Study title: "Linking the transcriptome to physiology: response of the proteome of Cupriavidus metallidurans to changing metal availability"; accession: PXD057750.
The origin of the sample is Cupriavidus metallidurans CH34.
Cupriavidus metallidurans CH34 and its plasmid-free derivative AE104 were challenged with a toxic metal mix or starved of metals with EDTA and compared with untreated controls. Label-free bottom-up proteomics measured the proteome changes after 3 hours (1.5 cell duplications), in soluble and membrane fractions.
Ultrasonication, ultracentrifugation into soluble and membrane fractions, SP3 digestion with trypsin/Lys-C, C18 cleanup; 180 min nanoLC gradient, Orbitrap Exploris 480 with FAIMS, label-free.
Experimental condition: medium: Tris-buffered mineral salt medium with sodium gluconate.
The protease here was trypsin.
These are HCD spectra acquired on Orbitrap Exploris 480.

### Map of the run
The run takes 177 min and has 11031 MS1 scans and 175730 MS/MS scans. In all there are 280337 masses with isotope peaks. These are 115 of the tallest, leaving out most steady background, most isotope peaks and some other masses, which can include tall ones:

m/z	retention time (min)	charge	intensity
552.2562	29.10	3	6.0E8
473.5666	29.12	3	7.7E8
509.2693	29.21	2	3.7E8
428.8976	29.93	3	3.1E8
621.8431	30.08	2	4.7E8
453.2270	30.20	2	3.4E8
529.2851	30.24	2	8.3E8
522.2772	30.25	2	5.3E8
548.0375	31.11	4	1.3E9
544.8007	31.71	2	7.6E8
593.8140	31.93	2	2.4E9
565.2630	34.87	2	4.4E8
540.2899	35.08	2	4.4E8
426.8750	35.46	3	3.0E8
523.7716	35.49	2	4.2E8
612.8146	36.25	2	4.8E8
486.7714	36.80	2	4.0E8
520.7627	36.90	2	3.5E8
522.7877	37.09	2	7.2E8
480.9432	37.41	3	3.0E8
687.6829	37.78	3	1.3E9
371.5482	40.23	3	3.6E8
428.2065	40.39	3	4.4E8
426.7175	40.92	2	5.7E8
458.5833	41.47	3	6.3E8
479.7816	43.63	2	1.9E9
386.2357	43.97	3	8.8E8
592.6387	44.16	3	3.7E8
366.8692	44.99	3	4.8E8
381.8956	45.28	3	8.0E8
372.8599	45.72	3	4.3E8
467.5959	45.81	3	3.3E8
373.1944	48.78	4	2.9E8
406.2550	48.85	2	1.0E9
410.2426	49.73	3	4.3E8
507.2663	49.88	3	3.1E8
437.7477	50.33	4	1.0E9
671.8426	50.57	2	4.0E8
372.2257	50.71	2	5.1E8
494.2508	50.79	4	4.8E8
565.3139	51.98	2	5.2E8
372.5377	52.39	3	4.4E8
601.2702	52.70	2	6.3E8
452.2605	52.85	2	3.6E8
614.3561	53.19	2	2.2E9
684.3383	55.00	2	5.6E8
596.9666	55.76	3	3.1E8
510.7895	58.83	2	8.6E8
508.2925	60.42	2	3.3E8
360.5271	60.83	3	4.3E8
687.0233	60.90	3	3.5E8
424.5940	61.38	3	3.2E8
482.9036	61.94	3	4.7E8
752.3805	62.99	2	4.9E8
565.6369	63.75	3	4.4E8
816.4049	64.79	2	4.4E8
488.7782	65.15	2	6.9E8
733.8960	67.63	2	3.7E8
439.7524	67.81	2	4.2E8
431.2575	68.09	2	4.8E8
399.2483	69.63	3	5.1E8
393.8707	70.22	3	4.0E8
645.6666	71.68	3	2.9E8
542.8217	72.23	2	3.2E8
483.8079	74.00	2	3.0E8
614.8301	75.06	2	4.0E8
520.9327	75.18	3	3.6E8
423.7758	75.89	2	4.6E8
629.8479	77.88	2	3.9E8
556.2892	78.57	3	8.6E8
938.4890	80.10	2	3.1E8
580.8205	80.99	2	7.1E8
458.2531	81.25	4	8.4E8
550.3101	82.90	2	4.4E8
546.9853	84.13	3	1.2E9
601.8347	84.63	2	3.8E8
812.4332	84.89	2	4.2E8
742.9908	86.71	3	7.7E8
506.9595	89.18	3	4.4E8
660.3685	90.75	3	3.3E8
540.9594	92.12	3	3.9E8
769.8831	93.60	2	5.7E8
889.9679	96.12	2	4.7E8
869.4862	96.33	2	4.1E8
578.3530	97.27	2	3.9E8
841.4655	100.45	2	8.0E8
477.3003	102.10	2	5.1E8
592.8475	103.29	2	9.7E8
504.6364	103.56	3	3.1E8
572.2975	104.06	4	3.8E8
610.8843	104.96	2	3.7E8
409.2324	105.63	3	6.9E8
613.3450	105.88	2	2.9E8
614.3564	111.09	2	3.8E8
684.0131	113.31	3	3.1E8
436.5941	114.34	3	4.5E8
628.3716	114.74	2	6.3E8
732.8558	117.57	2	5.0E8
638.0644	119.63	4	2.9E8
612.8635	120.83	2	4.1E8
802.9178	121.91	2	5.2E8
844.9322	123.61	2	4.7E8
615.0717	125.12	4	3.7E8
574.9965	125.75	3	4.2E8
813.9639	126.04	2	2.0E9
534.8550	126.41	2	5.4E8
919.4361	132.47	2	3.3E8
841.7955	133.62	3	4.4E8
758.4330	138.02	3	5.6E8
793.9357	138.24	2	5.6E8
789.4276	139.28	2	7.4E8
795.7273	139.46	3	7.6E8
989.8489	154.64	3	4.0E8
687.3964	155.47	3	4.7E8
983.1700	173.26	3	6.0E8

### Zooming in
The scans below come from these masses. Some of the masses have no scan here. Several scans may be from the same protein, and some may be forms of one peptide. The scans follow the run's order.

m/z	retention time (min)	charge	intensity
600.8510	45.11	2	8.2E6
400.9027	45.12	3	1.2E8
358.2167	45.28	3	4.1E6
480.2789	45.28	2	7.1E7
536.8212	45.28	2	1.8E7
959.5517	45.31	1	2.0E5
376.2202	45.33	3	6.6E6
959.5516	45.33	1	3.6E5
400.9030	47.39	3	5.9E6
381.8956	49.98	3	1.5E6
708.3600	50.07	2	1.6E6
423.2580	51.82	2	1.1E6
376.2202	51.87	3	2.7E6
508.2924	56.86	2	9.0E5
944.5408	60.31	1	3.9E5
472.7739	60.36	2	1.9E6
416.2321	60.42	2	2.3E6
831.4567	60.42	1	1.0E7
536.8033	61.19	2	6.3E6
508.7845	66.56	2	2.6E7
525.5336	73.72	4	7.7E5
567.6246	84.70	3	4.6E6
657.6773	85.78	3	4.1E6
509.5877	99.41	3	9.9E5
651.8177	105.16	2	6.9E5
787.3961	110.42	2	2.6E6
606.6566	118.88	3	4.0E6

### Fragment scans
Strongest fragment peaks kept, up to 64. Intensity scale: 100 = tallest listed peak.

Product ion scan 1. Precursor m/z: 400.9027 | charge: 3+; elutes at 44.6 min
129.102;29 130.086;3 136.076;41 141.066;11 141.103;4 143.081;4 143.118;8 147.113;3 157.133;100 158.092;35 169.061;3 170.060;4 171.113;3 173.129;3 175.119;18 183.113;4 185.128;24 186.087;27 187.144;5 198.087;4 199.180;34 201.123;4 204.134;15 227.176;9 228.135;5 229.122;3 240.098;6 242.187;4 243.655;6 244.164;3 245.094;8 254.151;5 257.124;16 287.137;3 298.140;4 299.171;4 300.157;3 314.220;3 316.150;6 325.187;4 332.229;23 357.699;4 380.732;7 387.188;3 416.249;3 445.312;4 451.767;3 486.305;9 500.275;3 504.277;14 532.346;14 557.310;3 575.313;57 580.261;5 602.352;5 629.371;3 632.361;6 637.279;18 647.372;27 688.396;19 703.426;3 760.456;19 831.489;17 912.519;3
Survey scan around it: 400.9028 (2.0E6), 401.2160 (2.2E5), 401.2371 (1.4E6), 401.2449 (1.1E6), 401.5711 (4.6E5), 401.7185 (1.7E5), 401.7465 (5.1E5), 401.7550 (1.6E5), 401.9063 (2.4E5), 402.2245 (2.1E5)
Best hit: ALNAALDSIK[Carbamidomethyl]K [75%]
From: Histone-like bacterial DNA-binding protein (hupB, Q1LE15), if the peptide is right
Marked peaks:
y_1-H2O	129.102
y_1-NH3	130.086
y_1	147.113
a_2	157.133
b_2	185.128
internal NAA	257.124
internal LDS-H2O	298.140
b_3	299.171
internal ALD	300.157
y_2-H2O	314.220
internal LDS	316.150
y_2	332.229
y_6++	380.732
internal ALDS	387.188
y_7++	416.249
y_3	445.312
y_8++	451.767
y_9-NH3++	500.275
y_4	532.346
y_5	647.372
y_6	760.456
y_7	831.489

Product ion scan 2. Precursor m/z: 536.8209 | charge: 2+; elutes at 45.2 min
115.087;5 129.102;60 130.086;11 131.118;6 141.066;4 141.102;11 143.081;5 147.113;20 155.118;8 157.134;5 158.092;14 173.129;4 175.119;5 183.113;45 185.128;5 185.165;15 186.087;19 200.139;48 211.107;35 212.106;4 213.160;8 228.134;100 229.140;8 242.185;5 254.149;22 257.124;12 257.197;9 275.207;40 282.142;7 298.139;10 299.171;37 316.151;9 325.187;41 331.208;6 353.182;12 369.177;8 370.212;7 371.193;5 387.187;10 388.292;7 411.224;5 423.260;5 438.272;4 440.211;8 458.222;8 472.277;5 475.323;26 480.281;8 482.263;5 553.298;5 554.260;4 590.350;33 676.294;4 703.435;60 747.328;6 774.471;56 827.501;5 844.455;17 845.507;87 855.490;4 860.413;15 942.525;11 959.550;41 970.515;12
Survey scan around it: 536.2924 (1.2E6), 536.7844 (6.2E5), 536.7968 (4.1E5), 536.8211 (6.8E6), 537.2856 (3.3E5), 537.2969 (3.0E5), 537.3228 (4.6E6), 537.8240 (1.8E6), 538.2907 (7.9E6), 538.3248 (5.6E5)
Best hit: LNAALDSIKK [99%]
From: Histone-like bacterial DNA-binding protein (hupB, Q1LE15)
Marked peaks:
internal AA-CO	115.087
y_1-H2O	129.102
y_1-NH3	130.086
internal AA	143.081
y_1	147.113
internal AL-CO	157.134
internal NA-CO	158.092
internal AL	185.128
internal NA	186.087
a_2	200.139
b_2-NH3	211.107
b_2	228.134
internal IK	242.185
internal NAA	257.124
y_2-H2O	257.197
y_2	275.207
b_3-NH3	282.142
internal LDS-H2O	298.139
b_3	299.171
internal LDS	316.151
b_4-NH3	353.182
b_4	370.212
internal AALD	371.193
internal ALDS	387.187
y_3	388.292
y_8++	423.260
y_4	475.323
y_9++	480.281
y_5	590.350
y_6	703.435
y_7	774.471
y_8-H2O	827.501
y_8	845.507
y_9-NH3	942.525
y_9	959.550

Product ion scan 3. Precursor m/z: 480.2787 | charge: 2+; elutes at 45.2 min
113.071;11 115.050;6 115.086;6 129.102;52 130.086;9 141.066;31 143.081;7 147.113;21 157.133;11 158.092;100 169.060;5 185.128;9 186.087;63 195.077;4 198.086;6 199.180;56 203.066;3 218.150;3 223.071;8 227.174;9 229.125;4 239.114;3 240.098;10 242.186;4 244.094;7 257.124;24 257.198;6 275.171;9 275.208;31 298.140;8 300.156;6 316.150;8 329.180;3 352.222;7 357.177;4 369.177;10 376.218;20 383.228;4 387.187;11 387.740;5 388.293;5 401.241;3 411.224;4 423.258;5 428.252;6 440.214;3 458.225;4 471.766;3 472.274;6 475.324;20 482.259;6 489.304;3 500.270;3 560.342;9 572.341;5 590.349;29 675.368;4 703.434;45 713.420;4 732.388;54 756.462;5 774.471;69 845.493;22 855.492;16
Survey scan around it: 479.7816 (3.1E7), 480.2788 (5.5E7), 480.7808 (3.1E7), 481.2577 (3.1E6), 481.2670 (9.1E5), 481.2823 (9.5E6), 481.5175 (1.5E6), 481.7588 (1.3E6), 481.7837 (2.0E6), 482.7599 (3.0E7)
Compared with scan 2, this peptide measures about 113.08 Da lighter. The two peak together, so the shorter may have broken off the longer in the ion source. The peaks in common include that scan's y_1, y_2, y_3, y_4, y_5, y_6, y_7 and y_8++. Shifted by that mass: scan 2's b_3 to 186.087 (b_2 here), b_4 to 257.124 (b_3 here).
Best hit: NAALDSIKK [99%]
From: Histone-like bacterial DNA-binding protein (hupB, Q1LE15)
Marked peaks:
internal AA-CO	115.086
y_1-H2O	129.102
y_1-NH3	130.086
internal AA	143.081
y_1	147.113
internal AL-CO	157.133
a_2	158.092
b_2-NH3	169.060
internal AL	185.128
b_2	186.087
internal DS	203.066
b_3-H2O	239.114
b_3-NH3	240.098
internal IK	242.186
b_3	257.124
y_2-H2O	257.198
y_2	275.208
internal LDS-H2O	298.140
internal ALD	300.156
internal LDS	316.150
y_6++	352.222
internal ALDS	387.187
y_7++	387.740
y_3	388.293
y_8++	423.258
parent-NH3++	471.766
y_4	475.324
y_5-H2O	572.341
y_5	590.349
y_6	703.434
y_7-H2O	756.462
y_7	774.471

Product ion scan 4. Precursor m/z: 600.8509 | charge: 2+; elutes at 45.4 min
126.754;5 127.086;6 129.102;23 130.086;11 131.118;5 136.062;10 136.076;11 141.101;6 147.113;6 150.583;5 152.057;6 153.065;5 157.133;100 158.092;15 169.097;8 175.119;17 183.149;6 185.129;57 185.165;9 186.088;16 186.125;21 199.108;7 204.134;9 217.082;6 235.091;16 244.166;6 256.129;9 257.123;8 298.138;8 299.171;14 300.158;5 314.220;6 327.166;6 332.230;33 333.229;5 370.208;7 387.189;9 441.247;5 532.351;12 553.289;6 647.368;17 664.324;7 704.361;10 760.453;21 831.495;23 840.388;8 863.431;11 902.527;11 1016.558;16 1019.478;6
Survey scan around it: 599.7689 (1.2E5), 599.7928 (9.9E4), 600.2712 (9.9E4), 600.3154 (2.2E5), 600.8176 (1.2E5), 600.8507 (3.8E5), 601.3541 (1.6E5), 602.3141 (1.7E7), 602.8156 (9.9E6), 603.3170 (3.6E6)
Relative to scan 2, the neutral mass is about 128.06 Da heavier. Shared peaks include scan 2's y_1. Shifted by that mass: that scan's y_6 to 831.495 (y_7 here), y_7 to 902.527 (y_8 here).
Best hit: ALNAALDSIK[Carbamidomethyl]K [75%]
From: Histone-like bacterial DNA-binding protein (hupB, Q1LE15), if the peptide is right
Marked peaks:
y_1-H2O	129.102
y_1-NH3	130.086
y_1	147.113
a_2	157.133
internal NA-CO	158.092
b_2	185.129
internal NA	186.088
internal NAA	257.123
b_3	299.171
y_2-H2O	314.220
y_2	332.230
b_4	370.208
internal ALDS	387.189
b_5	441.247
y_4	532.351
y_5	647.368
y_6	760.453
y_7	831.495
y_8	902.527
y_9	1016.558

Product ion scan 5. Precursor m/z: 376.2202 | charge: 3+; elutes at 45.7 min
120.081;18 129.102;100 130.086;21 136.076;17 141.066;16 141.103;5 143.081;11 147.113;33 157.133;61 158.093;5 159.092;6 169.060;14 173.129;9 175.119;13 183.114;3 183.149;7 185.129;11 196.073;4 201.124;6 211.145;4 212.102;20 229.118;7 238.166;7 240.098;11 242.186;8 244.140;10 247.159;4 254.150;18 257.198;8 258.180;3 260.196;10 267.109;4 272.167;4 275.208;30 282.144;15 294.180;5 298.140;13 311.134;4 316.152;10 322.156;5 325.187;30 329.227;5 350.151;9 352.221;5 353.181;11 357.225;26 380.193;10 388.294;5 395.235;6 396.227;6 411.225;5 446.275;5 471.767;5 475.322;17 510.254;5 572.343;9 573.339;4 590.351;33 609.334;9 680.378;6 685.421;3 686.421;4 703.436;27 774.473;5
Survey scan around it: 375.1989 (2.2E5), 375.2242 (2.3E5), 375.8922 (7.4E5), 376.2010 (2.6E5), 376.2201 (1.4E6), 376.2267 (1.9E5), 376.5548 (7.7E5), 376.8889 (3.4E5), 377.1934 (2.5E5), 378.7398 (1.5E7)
Relative to scan 2, this peptide measures about 54.01 Da heavier. Shared peaks include that scan's y_1, y_2, y_3, y_4, y_5, y_6 and y_7. Moved by the same mass: that scan's b_2 to 282.144 (b_3 here), b_3 to 353.181 (b_4 here).
Best hit: ALN[Ammonia-loss]AALDSIKK [75%]
From: Histone-like bacterial DNA-binding protein (hupB, Q1LE15), if the peptide is right
Marked peaks:
y_1-H2O	129.102
y_1-NH3	130.086
y_1	147.113
a_2	157.133
b_2	185.129
y_4++	238.166
internal N[Ammonia-loss]AA	240.098
a_3	254.150
y_2-H2O	257.198
y_2-NH3	258.180
y_2	275.208
b_3	282.144
internal LDS-H2O	298.140
internal LDS	316.152
a_4	325.187
y_6++	352.221
b_4	353.181
y_3	388.294
y_9++	471.767
y_4	475.322
y_5-H2O	572.343
y_5	590.351
y_6-H2O	685.421
y_6	703.436
y_7	774.473

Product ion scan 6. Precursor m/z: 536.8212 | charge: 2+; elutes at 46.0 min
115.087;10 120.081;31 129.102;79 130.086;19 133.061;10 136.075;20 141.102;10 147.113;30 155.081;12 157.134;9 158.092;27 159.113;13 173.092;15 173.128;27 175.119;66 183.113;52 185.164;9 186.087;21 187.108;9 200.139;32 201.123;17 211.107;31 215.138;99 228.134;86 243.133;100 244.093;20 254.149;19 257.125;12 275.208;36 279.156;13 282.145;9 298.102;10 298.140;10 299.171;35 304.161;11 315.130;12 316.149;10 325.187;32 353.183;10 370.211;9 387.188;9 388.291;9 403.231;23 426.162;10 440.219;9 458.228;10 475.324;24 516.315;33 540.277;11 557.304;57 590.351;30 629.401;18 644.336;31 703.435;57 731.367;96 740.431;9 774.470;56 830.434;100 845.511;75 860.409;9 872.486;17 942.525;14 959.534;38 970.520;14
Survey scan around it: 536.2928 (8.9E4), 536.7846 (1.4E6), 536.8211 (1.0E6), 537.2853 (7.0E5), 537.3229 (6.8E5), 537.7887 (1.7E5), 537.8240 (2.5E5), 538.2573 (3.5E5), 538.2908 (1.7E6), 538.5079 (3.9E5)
The same precursor as scan 2. The peaks in common include that scan's y_1, y_2, y_3, y_4, y_5, y_6, y_7 and y_8.
Best hit: LNAALDSIKK [99%]
From: Histone-like bacterial DNA-binding protein (hupB, Q1LE15)
Marked peaks:
y_1-H2O	129.102
y_1-NH3	130.086
y_1	147.113
a_2	200.139
b_2-NH3	211.107
b_2	228.134
internal NAA	257.125
y_2	275.208
b_3-NH3	282.145
internal LDS-H2O	298.140
b_3	299.171
internal LDS	316.149
b_4-NH3	353.183
b_4	370.211
internal ALDS	387.188
y_3	388.291
y_4	475.324
y_5	590.351
y_6	703.435
y_7	774.470
y_8	845.511
y_9-NH3	942.525

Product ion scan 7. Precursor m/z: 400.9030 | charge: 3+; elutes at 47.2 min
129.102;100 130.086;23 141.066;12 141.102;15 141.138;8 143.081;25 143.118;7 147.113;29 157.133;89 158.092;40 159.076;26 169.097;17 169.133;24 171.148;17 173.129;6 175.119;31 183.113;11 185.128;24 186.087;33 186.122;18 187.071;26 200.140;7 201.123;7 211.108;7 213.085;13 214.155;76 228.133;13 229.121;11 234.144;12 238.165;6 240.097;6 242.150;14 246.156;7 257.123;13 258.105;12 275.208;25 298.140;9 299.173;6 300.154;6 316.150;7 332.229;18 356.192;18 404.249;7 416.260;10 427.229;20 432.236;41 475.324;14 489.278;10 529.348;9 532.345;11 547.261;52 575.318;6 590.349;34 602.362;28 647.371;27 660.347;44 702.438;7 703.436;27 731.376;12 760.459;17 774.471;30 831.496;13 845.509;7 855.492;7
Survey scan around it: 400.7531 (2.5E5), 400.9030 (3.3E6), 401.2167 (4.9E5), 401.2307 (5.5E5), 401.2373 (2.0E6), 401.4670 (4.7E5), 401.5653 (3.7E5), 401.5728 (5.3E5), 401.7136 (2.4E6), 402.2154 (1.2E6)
Relative to scan 6, this peptide measures about 128.06 Da heavier. Shared peaks include that scan's y_1, y_2, y_4, y_5, y_6, y_7 and y_8. Moved by the same mass: that scan's b_2 to 356.192 (b_3 here), b_3 to 427.229 (b_4 here).
Best hit: [Carbamidomethyl]-ALNAALDSIKK [70%]
From: Histone-like bacterial DNA-binding protein (hupB, Q1LE15), if the peptide is right
Marked peaks:
y_1-H2O	129.102
y_1-NH3	130.086
y_1	147.113
a_2	214.155
y_4++	238.165
b_2	242.150
internal NAA	257.123
y_2	275.208
internal LDS-H2O	298.140
internal LNA	299.173
internal ALD	300.154
internal LDS	316.150
b_3	356.192
b_4	427.229
y_4	475.324
y_5	590.349
y_6	703.436
y_7	774.471
y_8	845.509

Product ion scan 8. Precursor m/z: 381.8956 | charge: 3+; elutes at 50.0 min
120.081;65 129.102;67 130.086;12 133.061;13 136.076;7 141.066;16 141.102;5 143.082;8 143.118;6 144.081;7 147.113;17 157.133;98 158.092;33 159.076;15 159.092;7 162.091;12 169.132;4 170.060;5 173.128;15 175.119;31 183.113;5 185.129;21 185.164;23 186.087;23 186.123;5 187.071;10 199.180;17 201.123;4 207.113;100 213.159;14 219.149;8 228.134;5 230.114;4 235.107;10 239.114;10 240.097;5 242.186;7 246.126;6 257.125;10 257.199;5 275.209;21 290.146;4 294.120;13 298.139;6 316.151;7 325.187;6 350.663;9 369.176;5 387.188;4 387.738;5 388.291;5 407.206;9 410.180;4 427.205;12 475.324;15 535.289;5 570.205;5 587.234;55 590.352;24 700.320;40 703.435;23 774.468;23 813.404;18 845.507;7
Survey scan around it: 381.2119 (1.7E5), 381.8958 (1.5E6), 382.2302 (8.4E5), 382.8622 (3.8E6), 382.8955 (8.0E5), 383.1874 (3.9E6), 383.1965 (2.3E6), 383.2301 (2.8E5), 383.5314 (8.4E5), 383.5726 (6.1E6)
Relative to scan 6, the neutral mass is about 71.04 Da heavier. Shared peaks include scan 6's y_1, y_2, y_3, y_4, y_5, y_6, y_7 and y_8.
Best hit: ALNAALDSIKK [99%]
From: Histone-like bacterial DNA-binding protein (hupB, Q1LE15)
Marked peaks:
y_1-H2O	129.102
y_1-NH3	130.086
y_1	147.113
a_2	157.133
b_2	185.129
internal NAA	257.125
y_2-H2O	257.199
y_2	275.209
internal LDS-H2O	298.139
internal LDS	316.151
internal ALDS	387.188
y_7++	387.738
y_3	388.291
y_4	475.324
y_5	590.352
y_6	703.435
y_7	774.468
y_8	845.507
Further peaks fit a co-eluting peptide: SFVLIC[Carbamidomethyl]HDR (3+), giving y_1 175.119, b_2 235.107, y_2 290.146, y_3 427.205, y_4 587.234, y_5 700.320, y_6 813.404

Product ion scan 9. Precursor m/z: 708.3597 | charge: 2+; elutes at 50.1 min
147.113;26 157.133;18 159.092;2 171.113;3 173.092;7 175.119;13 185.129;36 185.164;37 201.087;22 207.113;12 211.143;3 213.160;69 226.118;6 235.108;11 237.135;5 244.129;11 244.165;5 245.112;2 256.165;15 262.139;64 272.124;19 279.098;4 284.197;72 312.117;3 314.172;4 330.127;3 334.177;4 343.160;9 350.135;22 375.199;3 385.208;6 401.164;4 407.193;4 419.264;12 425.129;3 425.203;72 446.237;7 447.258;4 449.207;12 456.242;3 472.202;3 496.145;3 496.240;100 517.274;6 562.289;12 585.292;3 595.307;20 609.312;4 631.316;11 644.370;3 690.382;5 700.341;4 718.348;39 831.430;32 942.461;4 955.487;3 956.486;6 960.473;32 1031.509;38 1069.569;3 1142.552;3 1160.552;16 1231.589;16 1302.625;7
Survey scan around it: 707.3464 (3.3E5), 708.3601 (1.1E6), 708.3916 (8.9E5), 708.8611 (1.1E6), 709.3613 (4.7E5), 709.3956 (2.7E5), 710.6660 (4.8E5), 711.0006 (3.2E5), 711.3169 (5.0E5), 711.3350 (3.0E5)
Best hit: IAAEAELSNAAAER [99%]
From: Histone-like bacterial DNA-binding protein (hupB, Q1LE15)
Marked peaks:
a_2	157.133
y_1	175.119
b_2	185.129
b_3	256.165
internal AAE	272.124
internal EAE-H2O	312.117
internal AEL	314.172
internal EAE	330.127
internal AAEA	343.160
y_3	375.199
b_4	385.208
internal AEAE	401.164
y_4	446.237
b_5	456.242
y_5	517.274
b_6	585.292
y_6	631.316
y_7-H2O	700.341
y_7	718.348
y_8	831.430
y_9-H2O	942.461
y_9	960.473
y_10	1031.509
y_11-H2O	1142.552
y_11	1160.552
y_12	1231.589
y_13	1302.625

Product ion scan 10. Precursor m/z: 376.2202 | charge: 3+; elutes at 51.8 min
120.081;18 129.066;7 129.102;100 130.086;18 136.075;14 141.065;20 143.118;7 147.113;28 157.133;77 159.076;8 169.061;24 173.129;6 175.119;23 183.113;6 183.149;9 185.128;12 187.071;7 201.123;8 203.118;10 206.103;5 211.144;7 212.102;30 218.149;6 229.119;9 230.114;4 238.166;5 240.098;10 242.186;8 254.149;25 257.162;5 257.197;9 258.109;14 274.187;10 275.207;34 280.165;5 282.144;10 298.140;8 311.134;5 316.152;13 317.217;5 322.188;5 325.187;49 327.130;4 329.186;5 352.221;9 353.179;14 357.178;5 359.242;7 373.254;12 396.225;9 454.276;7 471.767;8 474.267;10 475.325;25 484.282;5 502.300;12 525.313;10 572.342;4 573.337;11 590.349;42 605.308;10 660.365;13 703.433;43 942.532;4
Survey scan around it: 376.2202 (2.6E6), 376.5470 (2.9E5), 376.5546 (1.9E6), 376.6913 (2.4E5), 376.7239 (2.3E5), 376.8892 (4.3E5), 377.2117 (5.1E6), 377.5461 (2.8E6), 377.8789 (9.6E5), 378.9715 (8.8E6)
Relative to scan 8, this peptide measures about 17.03 Da lighter. The peaks in common include scan 8's b_2, y_1, y_2, y_4, y_5 and y_6.
Best hit: ALN[Ammonia-loss]AALDSIKK [75%]
From: Histone-like bacterial DNA-binding protein (hupB, Q1LE15), if the peptide is right
Marked peaks:
y_1-H2O	129.102
y_1-NH3	130.086
y_1	147.113
a_2	157.133
b_2	185.128
y_4++	238.166
internal N[Ammonia-loss]AA	240.098
a_3	254.149
y_2-H2O	257.197
y_2	275.207
b_3	282.144
internal LDS-H2O	298.140
internal LDS	316.152
a_4	325.187
y_6++	352.221
b_4	353.179
y_9++	471.767
y_4	475.325
y_5-H2O	572.342
y_5	590.349
y_6	703.433
y_9	942.532

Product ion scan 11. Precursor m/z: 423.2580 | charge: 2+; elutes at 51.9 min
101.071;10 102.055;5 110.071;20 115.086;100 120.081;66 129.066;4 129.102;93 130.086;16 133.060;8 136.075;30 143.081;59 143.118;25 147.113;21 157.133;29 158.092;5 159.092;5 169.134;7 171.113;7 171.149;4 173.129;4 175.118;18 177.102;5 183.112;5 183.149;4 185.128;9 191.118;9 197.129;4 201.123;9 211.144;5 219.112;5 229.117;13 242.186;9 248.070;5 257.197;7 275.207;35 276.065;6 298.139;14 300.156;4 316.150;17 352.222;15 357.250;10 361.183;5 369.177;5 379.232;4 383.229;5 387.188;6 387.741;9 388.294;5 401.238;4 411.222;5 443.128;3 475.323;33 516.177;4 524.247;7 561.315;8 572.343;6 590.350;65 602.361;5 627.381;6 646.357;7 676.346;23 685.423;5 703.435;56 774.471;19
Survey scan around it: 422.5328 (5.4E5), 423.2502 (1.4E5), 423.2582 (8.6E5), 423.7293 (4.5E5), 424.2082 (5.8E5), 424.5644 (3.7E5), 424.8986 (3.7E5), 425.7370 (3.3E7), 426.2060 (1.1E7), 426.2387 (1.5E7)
Compared with scan 3, this peptide measures about 114.04 Da lighter. Shared peaks include that scan's y_2, y_3, y_4, y_5, y_6, y_6++, y_7 and y_7++. Shifted by that mass: scan 3's b_3 to 143.081 (b_2 here).
Best hit: AALDSIKK [99%]
From: Histone-like bacterial DNA-binding protein (hupB, Q1LE15)
Marked peaks:
a_2	115.086
y_1-H2O	129.102
y_1-NH3	130.086
b_2	143.081
y_1	147.113
internal AL-CO	157.133
internal SI-CO	173.129
internal SI-H2O	183.112
internal AL	185.128
internal SI	201.123
internal LD	229.117
internal IK	242.186
y_2-H2O	257.197
y_2	275.207
internal LDS-H2O	298.139
internal ALD	300.156
internal LDS	316.150
y_6++	352.222
internal ALDS	387.188
y_7++	387.741
y_3	388.294
y_4	475.323
y_5-H2O	572.343
y_5	590.350
y_6-H2O	685.423
y_6	703.435
y_7	774.471

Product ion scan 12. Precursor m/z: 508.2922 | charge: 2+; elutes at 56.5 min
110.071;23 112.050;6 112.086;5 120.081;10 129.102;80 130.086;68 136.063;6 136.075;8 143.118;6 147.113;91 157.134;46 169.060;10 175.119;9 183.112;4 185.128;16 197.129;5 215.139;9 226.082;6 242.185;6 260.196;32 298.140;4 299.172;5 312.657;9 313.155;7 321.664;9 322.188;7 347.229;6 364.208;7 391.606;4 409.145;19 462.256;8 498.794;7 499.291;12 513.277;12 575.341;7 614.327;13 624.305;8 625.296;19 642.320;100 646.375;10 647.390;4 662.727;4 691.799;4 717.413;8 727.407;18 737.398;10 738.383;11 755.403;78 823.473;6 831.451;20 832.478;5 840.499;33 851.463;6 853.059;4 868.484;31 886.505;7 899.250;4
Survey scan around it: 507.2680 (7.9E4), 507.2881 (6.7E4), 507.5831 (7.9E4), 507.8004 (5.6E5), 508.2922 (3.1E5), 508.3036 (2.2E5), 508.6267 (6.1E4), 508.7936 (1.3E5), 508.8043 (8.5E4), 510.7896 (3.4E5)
Compared with scan 8, the neutral mass is about 128.10 Da lighter. The peaks in common include that scan's b_2 and y_1. Moved by the same mass: that scan's y_3 to 260.196 (y_2 here), y_4 to 347.229 (y_3 here), y_5 to 462.256 (y_4 here), y_6 to 575.341 (y_5 here), y_7 to 646.375 (y_6 here).
Best hit: ALNAALDSIK [99%]
From: Histone-like bacterial DNA-binding protein (hupB, Q1LE15)
Marked peaks:
y_1-H2O	129.102
y_1-NH3	130.086
y_1	147.113
a_2	157.134
b_2	185.128
y_2-H2O	242.185
y_2	260.196
b_3	299.172
y_3	347.229
y_4	462.256
parent-H2O++	499.291
y_5	575.341
y_6	646.375
y_7	717.413
b_8-H2O	738.383
y_8	831.451
b_9-H2O	851.463

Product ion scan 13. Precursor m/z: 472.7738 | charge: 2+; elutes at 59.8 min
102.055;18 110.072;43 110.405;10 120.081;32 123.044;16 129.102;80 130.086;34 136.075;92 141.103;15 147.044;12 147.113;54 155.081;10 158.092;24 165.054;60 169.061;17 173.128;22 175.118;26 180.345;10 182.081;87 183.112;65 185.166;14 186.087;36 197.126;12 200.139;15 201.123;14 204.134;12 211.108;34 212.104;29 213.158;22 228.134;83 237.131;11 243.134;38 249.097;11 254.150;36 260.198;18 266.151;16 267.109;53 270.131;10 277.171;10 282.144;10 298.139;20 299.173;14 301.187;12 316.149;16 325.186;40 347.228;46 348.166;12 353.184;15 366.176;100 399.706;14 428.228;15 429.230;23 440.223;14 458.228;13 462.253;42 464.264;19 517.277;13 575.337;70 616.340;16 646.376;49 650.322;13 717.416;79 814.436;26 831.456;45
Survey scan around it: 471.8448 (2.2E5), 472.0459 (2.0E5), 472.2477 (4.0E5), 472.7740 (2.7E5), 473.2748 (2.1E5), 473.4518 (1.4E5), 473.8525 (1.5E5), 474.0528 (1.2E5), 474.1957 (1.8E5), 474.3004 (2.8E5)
Against scan 12, the neutral mass is about 71.04 Da lighter. Shared peaks include that scan's y_1, y_2, y_3, y_4, y_5, y_6, y_7 and y_8. Shifted by that mass: that scan's b_3 to 228.134 (b_2 here).
Best hit: LNAALDSIK [99%]
From: Histone-like bacterial DNA-binding protein (hupB, Q1LE15)
Marked peaks:
y_1-H2O	129.102
y_1-NH3	130.086
y_1	147.113
a_2	200.139
b_2-NH3	211.108
b_2	228.134
y_2	260.198
b_3-NH3	282.144
internal LDS-H2O	298.139
b_3	299.173
internal LDS	316.149
y_3	347.228
b_4-NH3	353.184
internal LDSI	429.230
y_4	462.253
parent-NH3++	464.264
y_5	575.337
y_6	646.376
y_7	717.416
y_8-NH3	814.436
y_8	831.456

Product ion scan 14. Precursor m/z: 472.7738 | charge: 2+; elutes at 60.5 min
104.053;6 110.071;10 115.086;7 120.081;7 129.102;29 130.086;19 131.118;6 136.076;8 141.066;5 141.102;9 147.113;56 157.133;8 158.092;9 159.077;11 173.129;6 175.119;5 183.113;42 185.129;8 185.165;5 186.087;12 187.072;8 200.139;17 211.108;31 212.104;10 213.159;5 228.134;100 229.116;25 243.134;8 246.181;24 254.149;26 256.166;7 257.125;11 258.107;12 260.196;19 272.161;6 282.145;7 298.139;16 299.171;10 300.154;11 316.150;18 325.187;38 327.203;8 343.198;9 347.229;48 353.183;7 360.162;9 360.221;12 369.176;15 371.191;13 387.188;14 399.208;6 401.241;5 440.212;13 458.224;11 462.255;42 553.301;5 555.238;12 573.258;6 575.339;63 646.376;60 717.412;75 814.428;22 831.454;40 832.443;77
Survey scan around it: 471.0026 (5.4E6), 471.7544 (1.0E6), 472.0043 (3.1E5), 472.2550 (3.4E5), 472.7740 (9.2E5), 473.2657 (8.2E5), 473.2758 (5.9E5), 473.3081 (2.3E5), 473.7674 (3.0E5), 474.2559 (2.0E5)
Same precursor as scan 13. The peaks in common include scan 13's y_1, y_2, y_3, y_4, y_5, y_6, y_7 and y_8.
Best hit: LNAALDSIK [99%]
From: Histone-like bacterial DNA-binding protein (hupB, Q1LE15)
Marked peaks:
y_1-H2O	129.102
y_1-NH3	130.086
y_1	147.113
internal AL-CO	157.133
internal NA-CO	158.092
internal AL	185.129
internal NA	186.087
a_2	200.139
b_2-NH3	211.108
b_2	228.134
internal LD	229.116
internal AAL	256.166
internal NAA	257.125
y_2	260.196
b_3-NH3	282.145
internal LDS-H2O	298.139
b_3	299.171
internal ALD	300.154
internal LDS	316.150
y_3	347.229
b_4-NH3	353.183
internal AALD	371.191
internal ALDS	387.188
y_4	462.255
y_5	575.339
y_6	646.376
y_7	717.412
y_8-NH3	814.428
y_8	831.454

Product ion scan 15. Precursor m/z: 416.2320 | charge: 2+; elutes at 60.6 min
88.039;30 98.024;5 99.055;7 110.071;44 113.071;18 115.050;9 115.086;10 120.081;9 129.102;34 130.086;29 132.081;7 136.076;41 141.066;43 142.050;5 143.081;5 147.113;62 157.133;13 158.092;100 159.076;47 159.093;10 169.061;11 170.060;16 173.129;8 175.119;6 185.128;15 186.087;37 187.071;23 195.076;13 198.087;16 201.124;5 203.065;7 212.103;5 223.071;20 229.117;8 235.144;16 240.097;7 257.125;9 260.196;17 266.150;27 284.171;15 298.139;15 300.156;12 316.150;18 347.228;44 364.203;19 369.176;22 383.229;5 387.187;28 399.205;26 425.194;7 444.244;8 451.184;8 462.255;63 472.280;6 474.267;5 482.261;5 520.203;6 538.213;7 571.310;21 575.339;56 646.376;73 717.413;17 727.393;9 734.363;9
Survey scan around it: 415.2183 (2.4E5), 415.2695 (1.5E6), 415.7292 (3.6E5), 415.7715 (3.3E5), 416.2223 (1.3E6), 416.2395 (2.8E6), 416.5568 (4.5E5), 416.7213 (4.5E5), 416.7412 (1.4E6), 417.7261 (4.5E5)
Against scan 13, the neutral mass is about 113.08 Da lighter. Recurring here: that scan's y_1, y_2, y_3, y_4, y_5, y_6 and y_7. Moved by the same mass: scan 13's b_3 to 186.087 (b_2 here).
Best hit: NAALDSIK [99%]
From: Histone-like bacterial DNA-binding protein (hupB, Q1LE15)
Marked peaks:
imm(D)	88.039
internal AA-CO	115.086
y_1-H2O	129.102
y_1-NH3	130.086
internal AA	143.081
y_1	147.113
internal AL-CO	157.133
a_2	158.092
b_2-NH3	169.061
internal SI-CO	173.129
internal AL	185.128
b_2	186.087
internal SI	201.124
internal DS	203.065
internal LD	229.117
b_3-NH3	240.097
b_3	257.125
y_2	260.196
internal LDS-H2O	298.139
internal ALD	300.156
internal LDS	316.150
y_3	347.228
internal ALDS	387.187
y_4-H2O	444.244
y_4	462.255
y_5	575.339
y_6	646.376
y_7	717.413

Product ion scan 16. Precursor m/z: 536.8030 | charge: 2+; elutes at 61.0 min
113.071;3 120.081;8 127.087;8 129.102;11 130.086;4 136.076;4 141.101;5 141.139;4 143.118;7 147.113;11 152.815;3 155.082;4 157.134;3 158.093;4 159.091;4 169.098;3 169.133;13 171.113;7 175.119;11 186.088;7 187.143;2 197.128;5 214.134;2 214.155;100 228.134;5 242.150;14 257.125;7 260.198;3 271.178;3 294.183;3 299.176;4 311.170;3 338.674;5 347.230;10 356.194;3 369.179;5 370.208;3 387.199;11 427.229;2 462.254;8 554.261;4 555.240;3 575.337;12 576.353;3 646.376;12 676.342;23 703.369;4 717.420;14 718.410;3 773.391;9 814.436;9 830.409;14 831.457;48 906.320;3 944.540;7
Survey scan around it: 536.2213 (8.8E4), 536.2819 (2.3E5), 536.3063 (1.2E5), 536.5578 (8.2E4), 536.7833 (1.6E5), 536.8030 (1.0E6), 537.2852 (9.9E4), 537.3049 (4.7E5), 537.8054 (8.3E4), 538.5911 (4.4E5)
Compared with scan 12, the neutral mass is about 57.02 Da heavier. Recurring here: scan 12's y_1, y_2, y_3, y_4, y_5, y_6, y_7 and y_8. Moved by the same mass: scan 12's b_2 to 242.150, b_3 to 356.194.
Best hit: [Carbamidomethyl]-ALNAALDSIK [75%]
From: Histone-like bacterial DNA-binding protein (hupB, Q1LE15), if the peptide is right
Marked peaks:
y_1-H2O	129.102
y_1-NH3	130.086
y_1	147.113
internal NA-CO	158.093
internal NA	186.088
a_2	214.155
internal LN	228.134
b_2	242.150
internal NAA	257.125
y_2	260.198
y_3	347.230
b_3	356.194
internal LNAA	370.208
b_4	427.229
y_4	462.254
y_5	575.337
y_6	646.376
y_7	717.420
y_8-NH3	814.436
y_8	831.457
y_9	944.540

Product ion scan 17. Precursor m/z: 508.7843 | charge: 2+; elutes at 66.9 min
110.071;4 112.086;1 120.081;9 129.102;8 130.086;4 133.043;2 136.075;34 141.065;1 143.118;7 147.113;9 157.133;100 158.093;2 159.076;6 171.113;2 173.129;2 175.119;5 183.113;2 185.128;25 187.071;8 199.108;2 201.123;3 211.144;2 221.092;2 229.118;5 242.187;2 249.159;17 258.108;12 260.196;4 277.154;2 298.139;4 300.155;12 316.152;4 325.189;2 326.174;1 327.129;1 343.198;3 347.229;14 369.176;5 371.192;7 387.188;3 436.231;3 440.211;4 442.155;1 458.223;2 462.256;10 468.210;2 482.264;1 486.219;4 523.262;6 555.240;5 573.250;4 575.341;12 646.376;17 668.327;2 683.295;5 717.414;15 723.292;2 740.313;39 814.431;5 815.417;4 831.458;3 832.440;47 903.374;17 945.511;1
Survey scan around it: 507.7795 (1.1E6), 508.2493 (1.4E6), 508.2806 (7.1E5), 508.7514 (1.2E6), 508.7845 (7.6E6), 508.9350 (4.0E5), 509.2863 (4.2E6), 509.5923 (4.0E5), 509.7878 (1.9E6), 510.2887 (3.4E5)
Against scan 12, this peptide measures about 0.98 Da heavier. Recurring here: that scan's b_2, y_1, y_2, y_3, y_4, y_5, y_6 and y_7. Shifted by that mass: that scan's b_3 to 300.155, y_8 to 832.440.
Best hit: ALN[Deamidated]AALDSIK [99%]
From: Histone-like bacterial DNA-binding protein (hupB, Q1LE15)
Marked peaks:
y_1-H2O	129.102
y_1-NH3	130.086
y_1	147.113
a_2	157.133
internal N[Deamidated]A-CO	159.076
internal SI-CO	173.129
internal SI-H2O	183.113
b_2	185.128
internal N[Deamidated]A	187.071
internal SI	201.123
internal LN[Deamidated]	229.118
y_2-H2O	242.187
internal N[Deamidated]AA	258.108
y_2	260.196
internal LDS-H2O	298.139
b_3	300.155
internal LDS	316.152
a_4	343.198
y_3	347.229
b_4	371.192
internal ALDS	387.188
y_4	462.256
y_5	575.341
y_6	646.376
y_7	717.414
y_8-H2O	814.431
y_8-NH3	815.417
y_8	832.440

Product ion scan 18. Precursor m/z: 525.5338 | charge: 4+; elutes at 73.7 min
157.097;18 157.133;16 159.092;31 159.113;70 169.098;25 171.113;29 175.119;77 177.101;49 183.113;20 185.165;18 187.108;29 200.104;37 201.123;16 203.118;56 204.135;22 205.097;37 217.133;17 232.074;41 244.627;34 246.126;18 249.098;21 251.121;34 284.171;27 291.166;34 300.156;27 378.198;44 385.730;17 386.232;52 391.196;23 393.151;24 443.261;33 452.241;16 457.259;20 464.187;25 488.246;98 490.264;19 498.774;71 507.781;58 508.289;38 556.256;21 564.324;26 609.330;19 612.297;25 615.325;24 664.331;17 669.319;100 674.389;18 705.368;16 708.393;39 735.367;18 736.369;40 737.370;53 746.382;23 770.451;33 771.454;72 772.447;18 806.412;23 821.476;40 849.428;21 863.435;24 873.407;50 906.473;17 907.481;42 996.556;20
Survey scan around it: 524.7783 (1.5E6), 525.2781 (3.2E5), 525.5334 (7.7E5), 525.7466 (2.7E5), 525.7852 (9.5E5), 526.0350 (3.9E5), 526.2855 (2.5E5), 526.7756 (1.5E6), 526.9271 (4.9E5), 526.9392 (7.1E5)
Best hit: KAVAK[Carbamidomethyl]GDSVTLVGFGSFSSGK [20%]; or K[Carbamidomethyl]AVAKGDSVTLVGFGSFSSGK [15%]
From: Histone-like bacterial DNA-binding protein (hupB, Q1LE15), if the peptide is right
Marked peaks for the leading candidate:
b_2-NH3	183.113
y_2-NH3	187.108
y_2	204.135
y_3	291.166
y_4	378.198
b_9++	457.259
b_10-H2O++	498.774
b_10++	507.781
b_11++	564.324
y_6	612.297
y_7	669.319
y_15-H2O++	735.367
y_9	873.407

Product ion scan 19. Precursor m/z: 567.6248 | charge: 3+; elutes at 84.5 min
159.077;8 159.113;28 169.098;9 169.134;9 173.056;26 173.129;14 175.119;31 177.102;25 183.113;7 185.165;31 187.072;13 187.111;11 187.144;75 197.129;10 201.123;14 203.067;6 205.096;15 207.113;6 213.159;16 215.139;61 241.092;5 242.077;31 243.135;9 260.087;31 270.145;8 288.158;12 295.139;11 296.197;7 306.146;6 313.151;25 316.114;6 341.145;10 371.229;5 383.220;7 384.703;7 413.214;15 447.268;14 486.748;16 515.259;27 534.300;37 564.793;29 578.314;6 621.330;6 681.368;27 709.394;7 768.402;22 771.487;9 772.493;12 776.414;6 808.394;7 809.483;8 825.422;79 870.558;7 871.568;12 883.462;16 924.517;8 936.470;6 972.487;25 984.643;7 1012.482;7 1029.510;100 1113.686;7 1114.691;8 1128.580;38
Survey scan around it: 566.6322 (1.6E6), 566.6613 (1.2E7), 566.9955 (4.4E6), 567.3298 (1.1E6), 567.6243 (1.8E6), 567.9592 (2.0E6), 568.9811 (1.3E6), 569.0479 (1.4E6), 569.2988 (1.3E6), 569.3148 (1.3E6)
Best hit: GDSVTLVGFGSFSSGKR [99%]
From: Histone-like bacterial DNA-binding protein (hupB, Q1LE15)
Marked peaks:
b_2	173.056
internal VT-CO	173.129
y_1	175.119
internal GF-CO	177.102
internal VT-H2O	183.113
internal LV-CO	185.165
internal TL-CO	187.144
internal TL-H2O	197.129
internal VT	201.123
internal DS	203.067
internal GF	205.096
internal LV	213.159
internal TL	215.139
b_3-H2O	242.077
b_3	260.087
internal SVT-H2O	270.145
internal SVT	288.158
b_4-H2O	341.145
internal TLVG	371.229
y_7++	384.703
y_8++	413.214
y_4	447.268
y_9++	486.748
y_10++	515.259
y_5	534.300
y_11++	564.793
y_12++	621.330
y_6	681.368
y_7	768.402
y_8-NH3	808.394
y_8	825.422
y_9	972.487
y_10-NH3	1012.482
y_10	1029.510
y_11	1128.580

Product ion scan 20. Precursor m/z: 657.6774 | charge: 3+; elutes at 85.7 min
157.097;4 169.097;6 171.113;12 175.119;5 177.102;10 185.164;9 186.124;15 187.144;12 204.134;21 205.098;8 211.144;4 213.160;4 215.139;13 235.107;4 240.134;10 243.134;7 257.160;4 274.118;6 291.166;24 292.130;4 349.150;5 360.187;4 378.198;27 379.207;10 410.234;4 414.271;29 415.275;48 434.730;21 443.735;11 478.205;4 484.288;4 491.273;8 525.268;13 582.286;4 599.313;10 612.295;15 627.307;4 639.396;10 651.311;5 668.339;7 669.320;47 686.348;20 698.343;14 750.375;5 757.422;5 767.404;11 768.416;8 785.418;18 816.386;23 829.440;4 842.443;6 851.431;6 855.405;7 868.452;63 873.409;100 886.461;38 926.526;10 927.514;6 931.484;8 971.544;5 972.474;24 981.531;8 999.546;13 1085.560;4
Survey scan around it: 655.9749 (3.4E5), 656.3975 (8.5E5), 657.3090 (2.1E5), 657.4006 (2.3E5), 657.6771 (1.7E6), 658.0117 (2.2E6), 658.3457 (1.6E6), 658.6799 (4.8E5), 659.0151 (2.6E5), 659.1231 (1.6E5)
Best hit: AVAK[Carbamidomethyl]GDSVTLVGFGSFSSGK [70%]
From: Histone-like bacterial DNA-binding protein (hupB, Q1LE15), if the peptide is right
Marked peaks:
internal VG	157.097
b_2	171.113
internal GF-CO	177.102
internal LV-CO	185.164
y_2-H2O	186.124
internal TL-CO	187.144
y_2	204.134
internal GF	205.098
internal LV	213.160
internal TL	215.139
internal SF	235.107
internal AK[Carbamidomethyl]	257.160
internal FGS-H2O	274.118
y_3	291.166
internal FGS	292.130
internal GFGS	349.150
y_4-H2O	360.187
y_4	378.198
b_9-H2O++	434.730
b_9++	443.735
b_5	484.288
b_10-H2O++	491.273
y_5	525.268
b_6-NH3	582.286
b_6	599.313
y_6	612.295
y_7-H2O	651.311
b_7-H2O	668.339
y_7	669.320
b_7	686.348
a_8	757.422
b_8-H2O	767.404
b_8	785.418
y_8	816.386
y_9-H2O	855.405
b_9-H2O	868.452
y_9	873.409
b_9	886.461
y_10	972.474
b_10-H2O	981.531
b_10	999.546
y_11	1085.560

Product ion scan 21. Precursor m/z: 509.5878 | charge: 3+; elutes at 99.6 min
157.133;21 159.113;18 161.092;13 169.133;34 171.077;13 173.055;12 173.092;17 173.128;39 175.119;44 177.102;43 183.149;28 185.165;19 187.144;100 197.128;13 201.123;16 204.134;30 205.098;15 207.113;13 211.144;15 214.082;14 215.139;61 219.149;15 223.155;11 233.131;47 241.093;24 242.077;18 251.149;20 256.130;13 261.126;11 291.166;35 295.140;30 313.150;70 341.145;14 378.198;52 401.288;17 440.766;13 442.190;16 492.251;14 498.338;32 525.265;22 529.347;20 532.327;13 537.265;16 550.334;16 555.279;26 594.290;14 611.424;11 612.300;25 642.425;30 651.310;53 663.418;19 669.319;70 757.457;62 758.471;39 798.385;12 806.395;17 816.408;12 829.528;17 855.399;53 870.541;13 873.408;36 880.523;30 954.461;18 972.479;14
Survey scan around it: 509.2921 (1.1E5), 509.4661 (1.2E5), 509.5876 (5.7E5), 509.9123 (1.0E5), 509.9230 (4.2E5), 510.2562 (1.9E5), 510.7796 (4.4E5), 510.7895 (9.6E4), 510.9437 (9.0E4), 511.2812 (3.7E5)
Best hit: GDSVT[Dehydrated]LVGFGSFSSGK [60%]; or GDS[Dehydrated]VTLVGFGSFSSGK [25%]
From: Histone-like bacterial DNA-binding protein (hupB, Q1LE15)
Marked peaks for the leading candidate:
b_2	173.055
y_2	204.134
b_3-H2O	242.077
y_3	291.166
b_4-H2O	341.145
y_4	378.198
b_5	442.190
y_5	525.265
b_6-H2O	537.265
b_6	555.279
y_6-H2O	594.290
y_6	612.300
y_7-H2O	651.310
y_7	669.319
y_9-H2O	855.399
y_9	873.408
y_10-H2O	954.461
y_10	972.479

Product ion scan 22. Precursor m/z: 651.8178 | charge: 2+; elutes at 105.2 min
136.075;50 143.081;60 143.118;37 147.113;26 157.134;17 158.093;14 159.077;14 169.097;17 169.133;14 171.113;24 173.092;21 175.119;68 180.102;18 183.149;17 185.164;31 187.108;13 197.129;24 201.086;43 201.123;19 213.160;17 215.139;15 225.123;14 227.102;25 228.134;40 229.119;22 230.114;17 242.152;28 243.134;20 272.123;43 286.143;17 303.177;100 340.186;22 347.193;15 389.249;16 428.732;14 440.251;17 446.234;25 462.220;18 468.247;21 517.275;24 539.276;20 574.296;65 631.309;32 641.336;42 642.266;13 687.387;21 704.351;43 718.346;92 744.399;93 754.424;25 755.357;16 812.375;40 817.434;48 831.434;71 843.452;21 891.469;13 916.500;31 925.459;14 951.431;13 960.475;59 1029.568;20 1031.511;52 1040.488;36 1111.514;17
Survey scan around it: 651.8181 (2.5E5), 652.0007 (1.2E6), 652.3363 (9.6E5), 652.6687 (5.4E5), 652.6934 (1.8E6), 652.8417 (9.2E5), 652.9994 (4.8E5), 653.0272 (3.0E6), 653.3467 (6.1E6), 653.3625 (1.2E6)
Against scan 9, the neutral mass is about 113.08 Da lighter. The peaks in common include scan 9's y_1, y_4, y_5, y_6, y_7, y_8, y_9 and y_10. Shifted by that mass: scan 9's b_3 to 143.081 (b_2 here), b_4 to 272.123 (b_3 here).
Best hit: AAEAELSNAAAER [99%]
From: Histone-like bacterial DNA-binding protein (hupB, Q1LE15)
Marked peaks:
b_2	143.081
y_1-NH3	158.093
y_1	175.119
b_3	272.123
y_4	446.234
y_5	517.275
y_6	631.309
y_7	718.346
y_8	831.434
y_9	960.475
y_10	1031.511

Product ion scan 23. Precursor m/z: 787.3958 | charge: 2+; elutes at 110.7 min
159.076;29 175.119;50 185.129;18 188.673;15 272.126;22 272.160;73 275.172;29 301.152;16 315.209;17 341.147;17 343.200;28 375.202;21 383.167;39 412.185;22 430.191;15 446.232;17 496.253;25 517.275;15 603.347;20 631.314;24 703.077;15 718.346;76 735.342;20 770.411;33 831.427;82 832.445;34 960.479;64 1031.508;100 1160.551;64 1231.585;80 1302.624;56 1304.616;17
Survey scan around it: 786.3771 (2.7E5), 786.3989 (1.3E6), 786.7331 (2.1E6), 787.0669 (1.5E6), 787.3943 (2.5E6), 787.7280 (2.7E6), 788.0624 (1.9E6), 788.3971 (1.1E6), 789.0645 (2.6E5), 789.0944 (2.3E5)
Relative to scan 9, this peptide measures about 158.07 Da heavier. The peaks in common include scan 9's y_6, y_7, y_8, y_9, y_10, y_11, y_12 and y_13. Shifted by that mass: scan 9's b_2 to 343.200 (b_4 here).
Best hit: SAIAAEAELSNAAAER [99%]
From: Histone-like bacterial DNA-binding protein (hupB, Q1LE15)
Marked peaks:
b_2	159.076
y_1	175.119
internal AI	185.129
b_3	272.160
b_4	343.200
y_3	375.202
y_4	446.232
y_5	517.275
y_6	631.314
y_7	718.346
y_8	831.427
y_9	960.479
y_10	1031.508
y_11	1160.551
y_12	1231.585
y_13	1302.624

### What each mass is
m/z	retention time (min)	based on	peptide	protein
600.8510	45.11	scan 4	ALNAALDSIK[Carbamidomethyl]K (uncertain)	hupB, if the peptide is right
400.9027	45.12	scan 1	ALNAALDSIK[Carbamidomethyl]K (uncertain)	hupB, if the peptide is right
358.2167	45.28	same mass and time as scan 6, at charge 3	LNAALDSIKK	hupB
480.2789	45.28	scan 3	NAALDSIKK	hupB
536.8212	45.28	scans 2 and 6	LNAALDSIKK	hupB
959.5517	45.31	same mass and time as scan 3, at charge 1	NAALDSIKK	hupB
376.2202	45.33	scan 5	ALN[Ammonia-loss]AALDSIKK (uncertain)	hupB, if the peptide is right
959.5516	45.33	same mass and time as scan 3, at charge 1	NAALDSIKK	hupB
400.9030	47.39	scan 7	[Carbamidomethyl]-ALNAALDSIKK (uncertain)	hupB, if the peptide is right
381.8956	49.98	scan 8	ALNAALDSIKK	hupB
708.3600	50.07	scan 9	IAAEAELSNAAAER	hupB
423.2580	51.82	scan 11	AALDSIKK	hupB
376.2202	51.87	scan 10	ALN[Ammonia-loss]AALDSIKK (uncertain)	hupB, if the peptide is right
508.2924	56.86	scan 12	ALNAALDSIK	hupB
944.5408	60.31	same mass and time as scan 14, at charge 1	LNAALDSIK	hupB
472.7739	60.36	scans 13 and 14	LNAALDSIK	hupB
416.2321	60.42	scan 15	NAALDSIK	hupB
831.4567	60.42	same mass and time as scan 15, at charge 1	NAALDSIK	hupB
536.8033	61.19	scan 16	[Carbamidomethyl]-ALNAALDSIK (uncertain)	hupB, if the peptide is right
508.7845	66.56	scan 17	ALN[Deamidated]AALDSIK	hupB
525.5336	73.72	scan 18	KAVAK[Carbamidomethyl]GDSVTLVGFGSFSSGK (only a guess)	hupB, if the peptide is right
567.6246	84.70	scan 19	GDSVTLVGFGSFSSGKR	hupB
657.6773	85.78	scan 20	AVAK[Carbamidomethyl]GDSVTLVGFGSFSSGK (uncertain)	hupB, if the peptide is right
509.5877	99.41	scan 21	GDSVT[Dehydrated]LVGFGSFSSGK (site uncertain)	hupB
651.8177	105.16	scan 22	AAEAELSNAAAER	hupB
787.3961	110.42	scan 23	SAIAAEAELSNAAAER	hupB
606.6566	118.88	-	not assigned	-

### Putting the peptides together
- Scans 2, 3, 6, 8, 9, 11, 12, 13, 14, 15, 17, 19, 21, 22 and 23: 12 peptides of Histone-like bacterial DNA-binding protein (hupB, Q1LE15). These scans cover residues 8-34 and 39-55 of its 93 residues. Scans 1, 4, 5, 7, 10, 16, 18 and 20 may belong here too.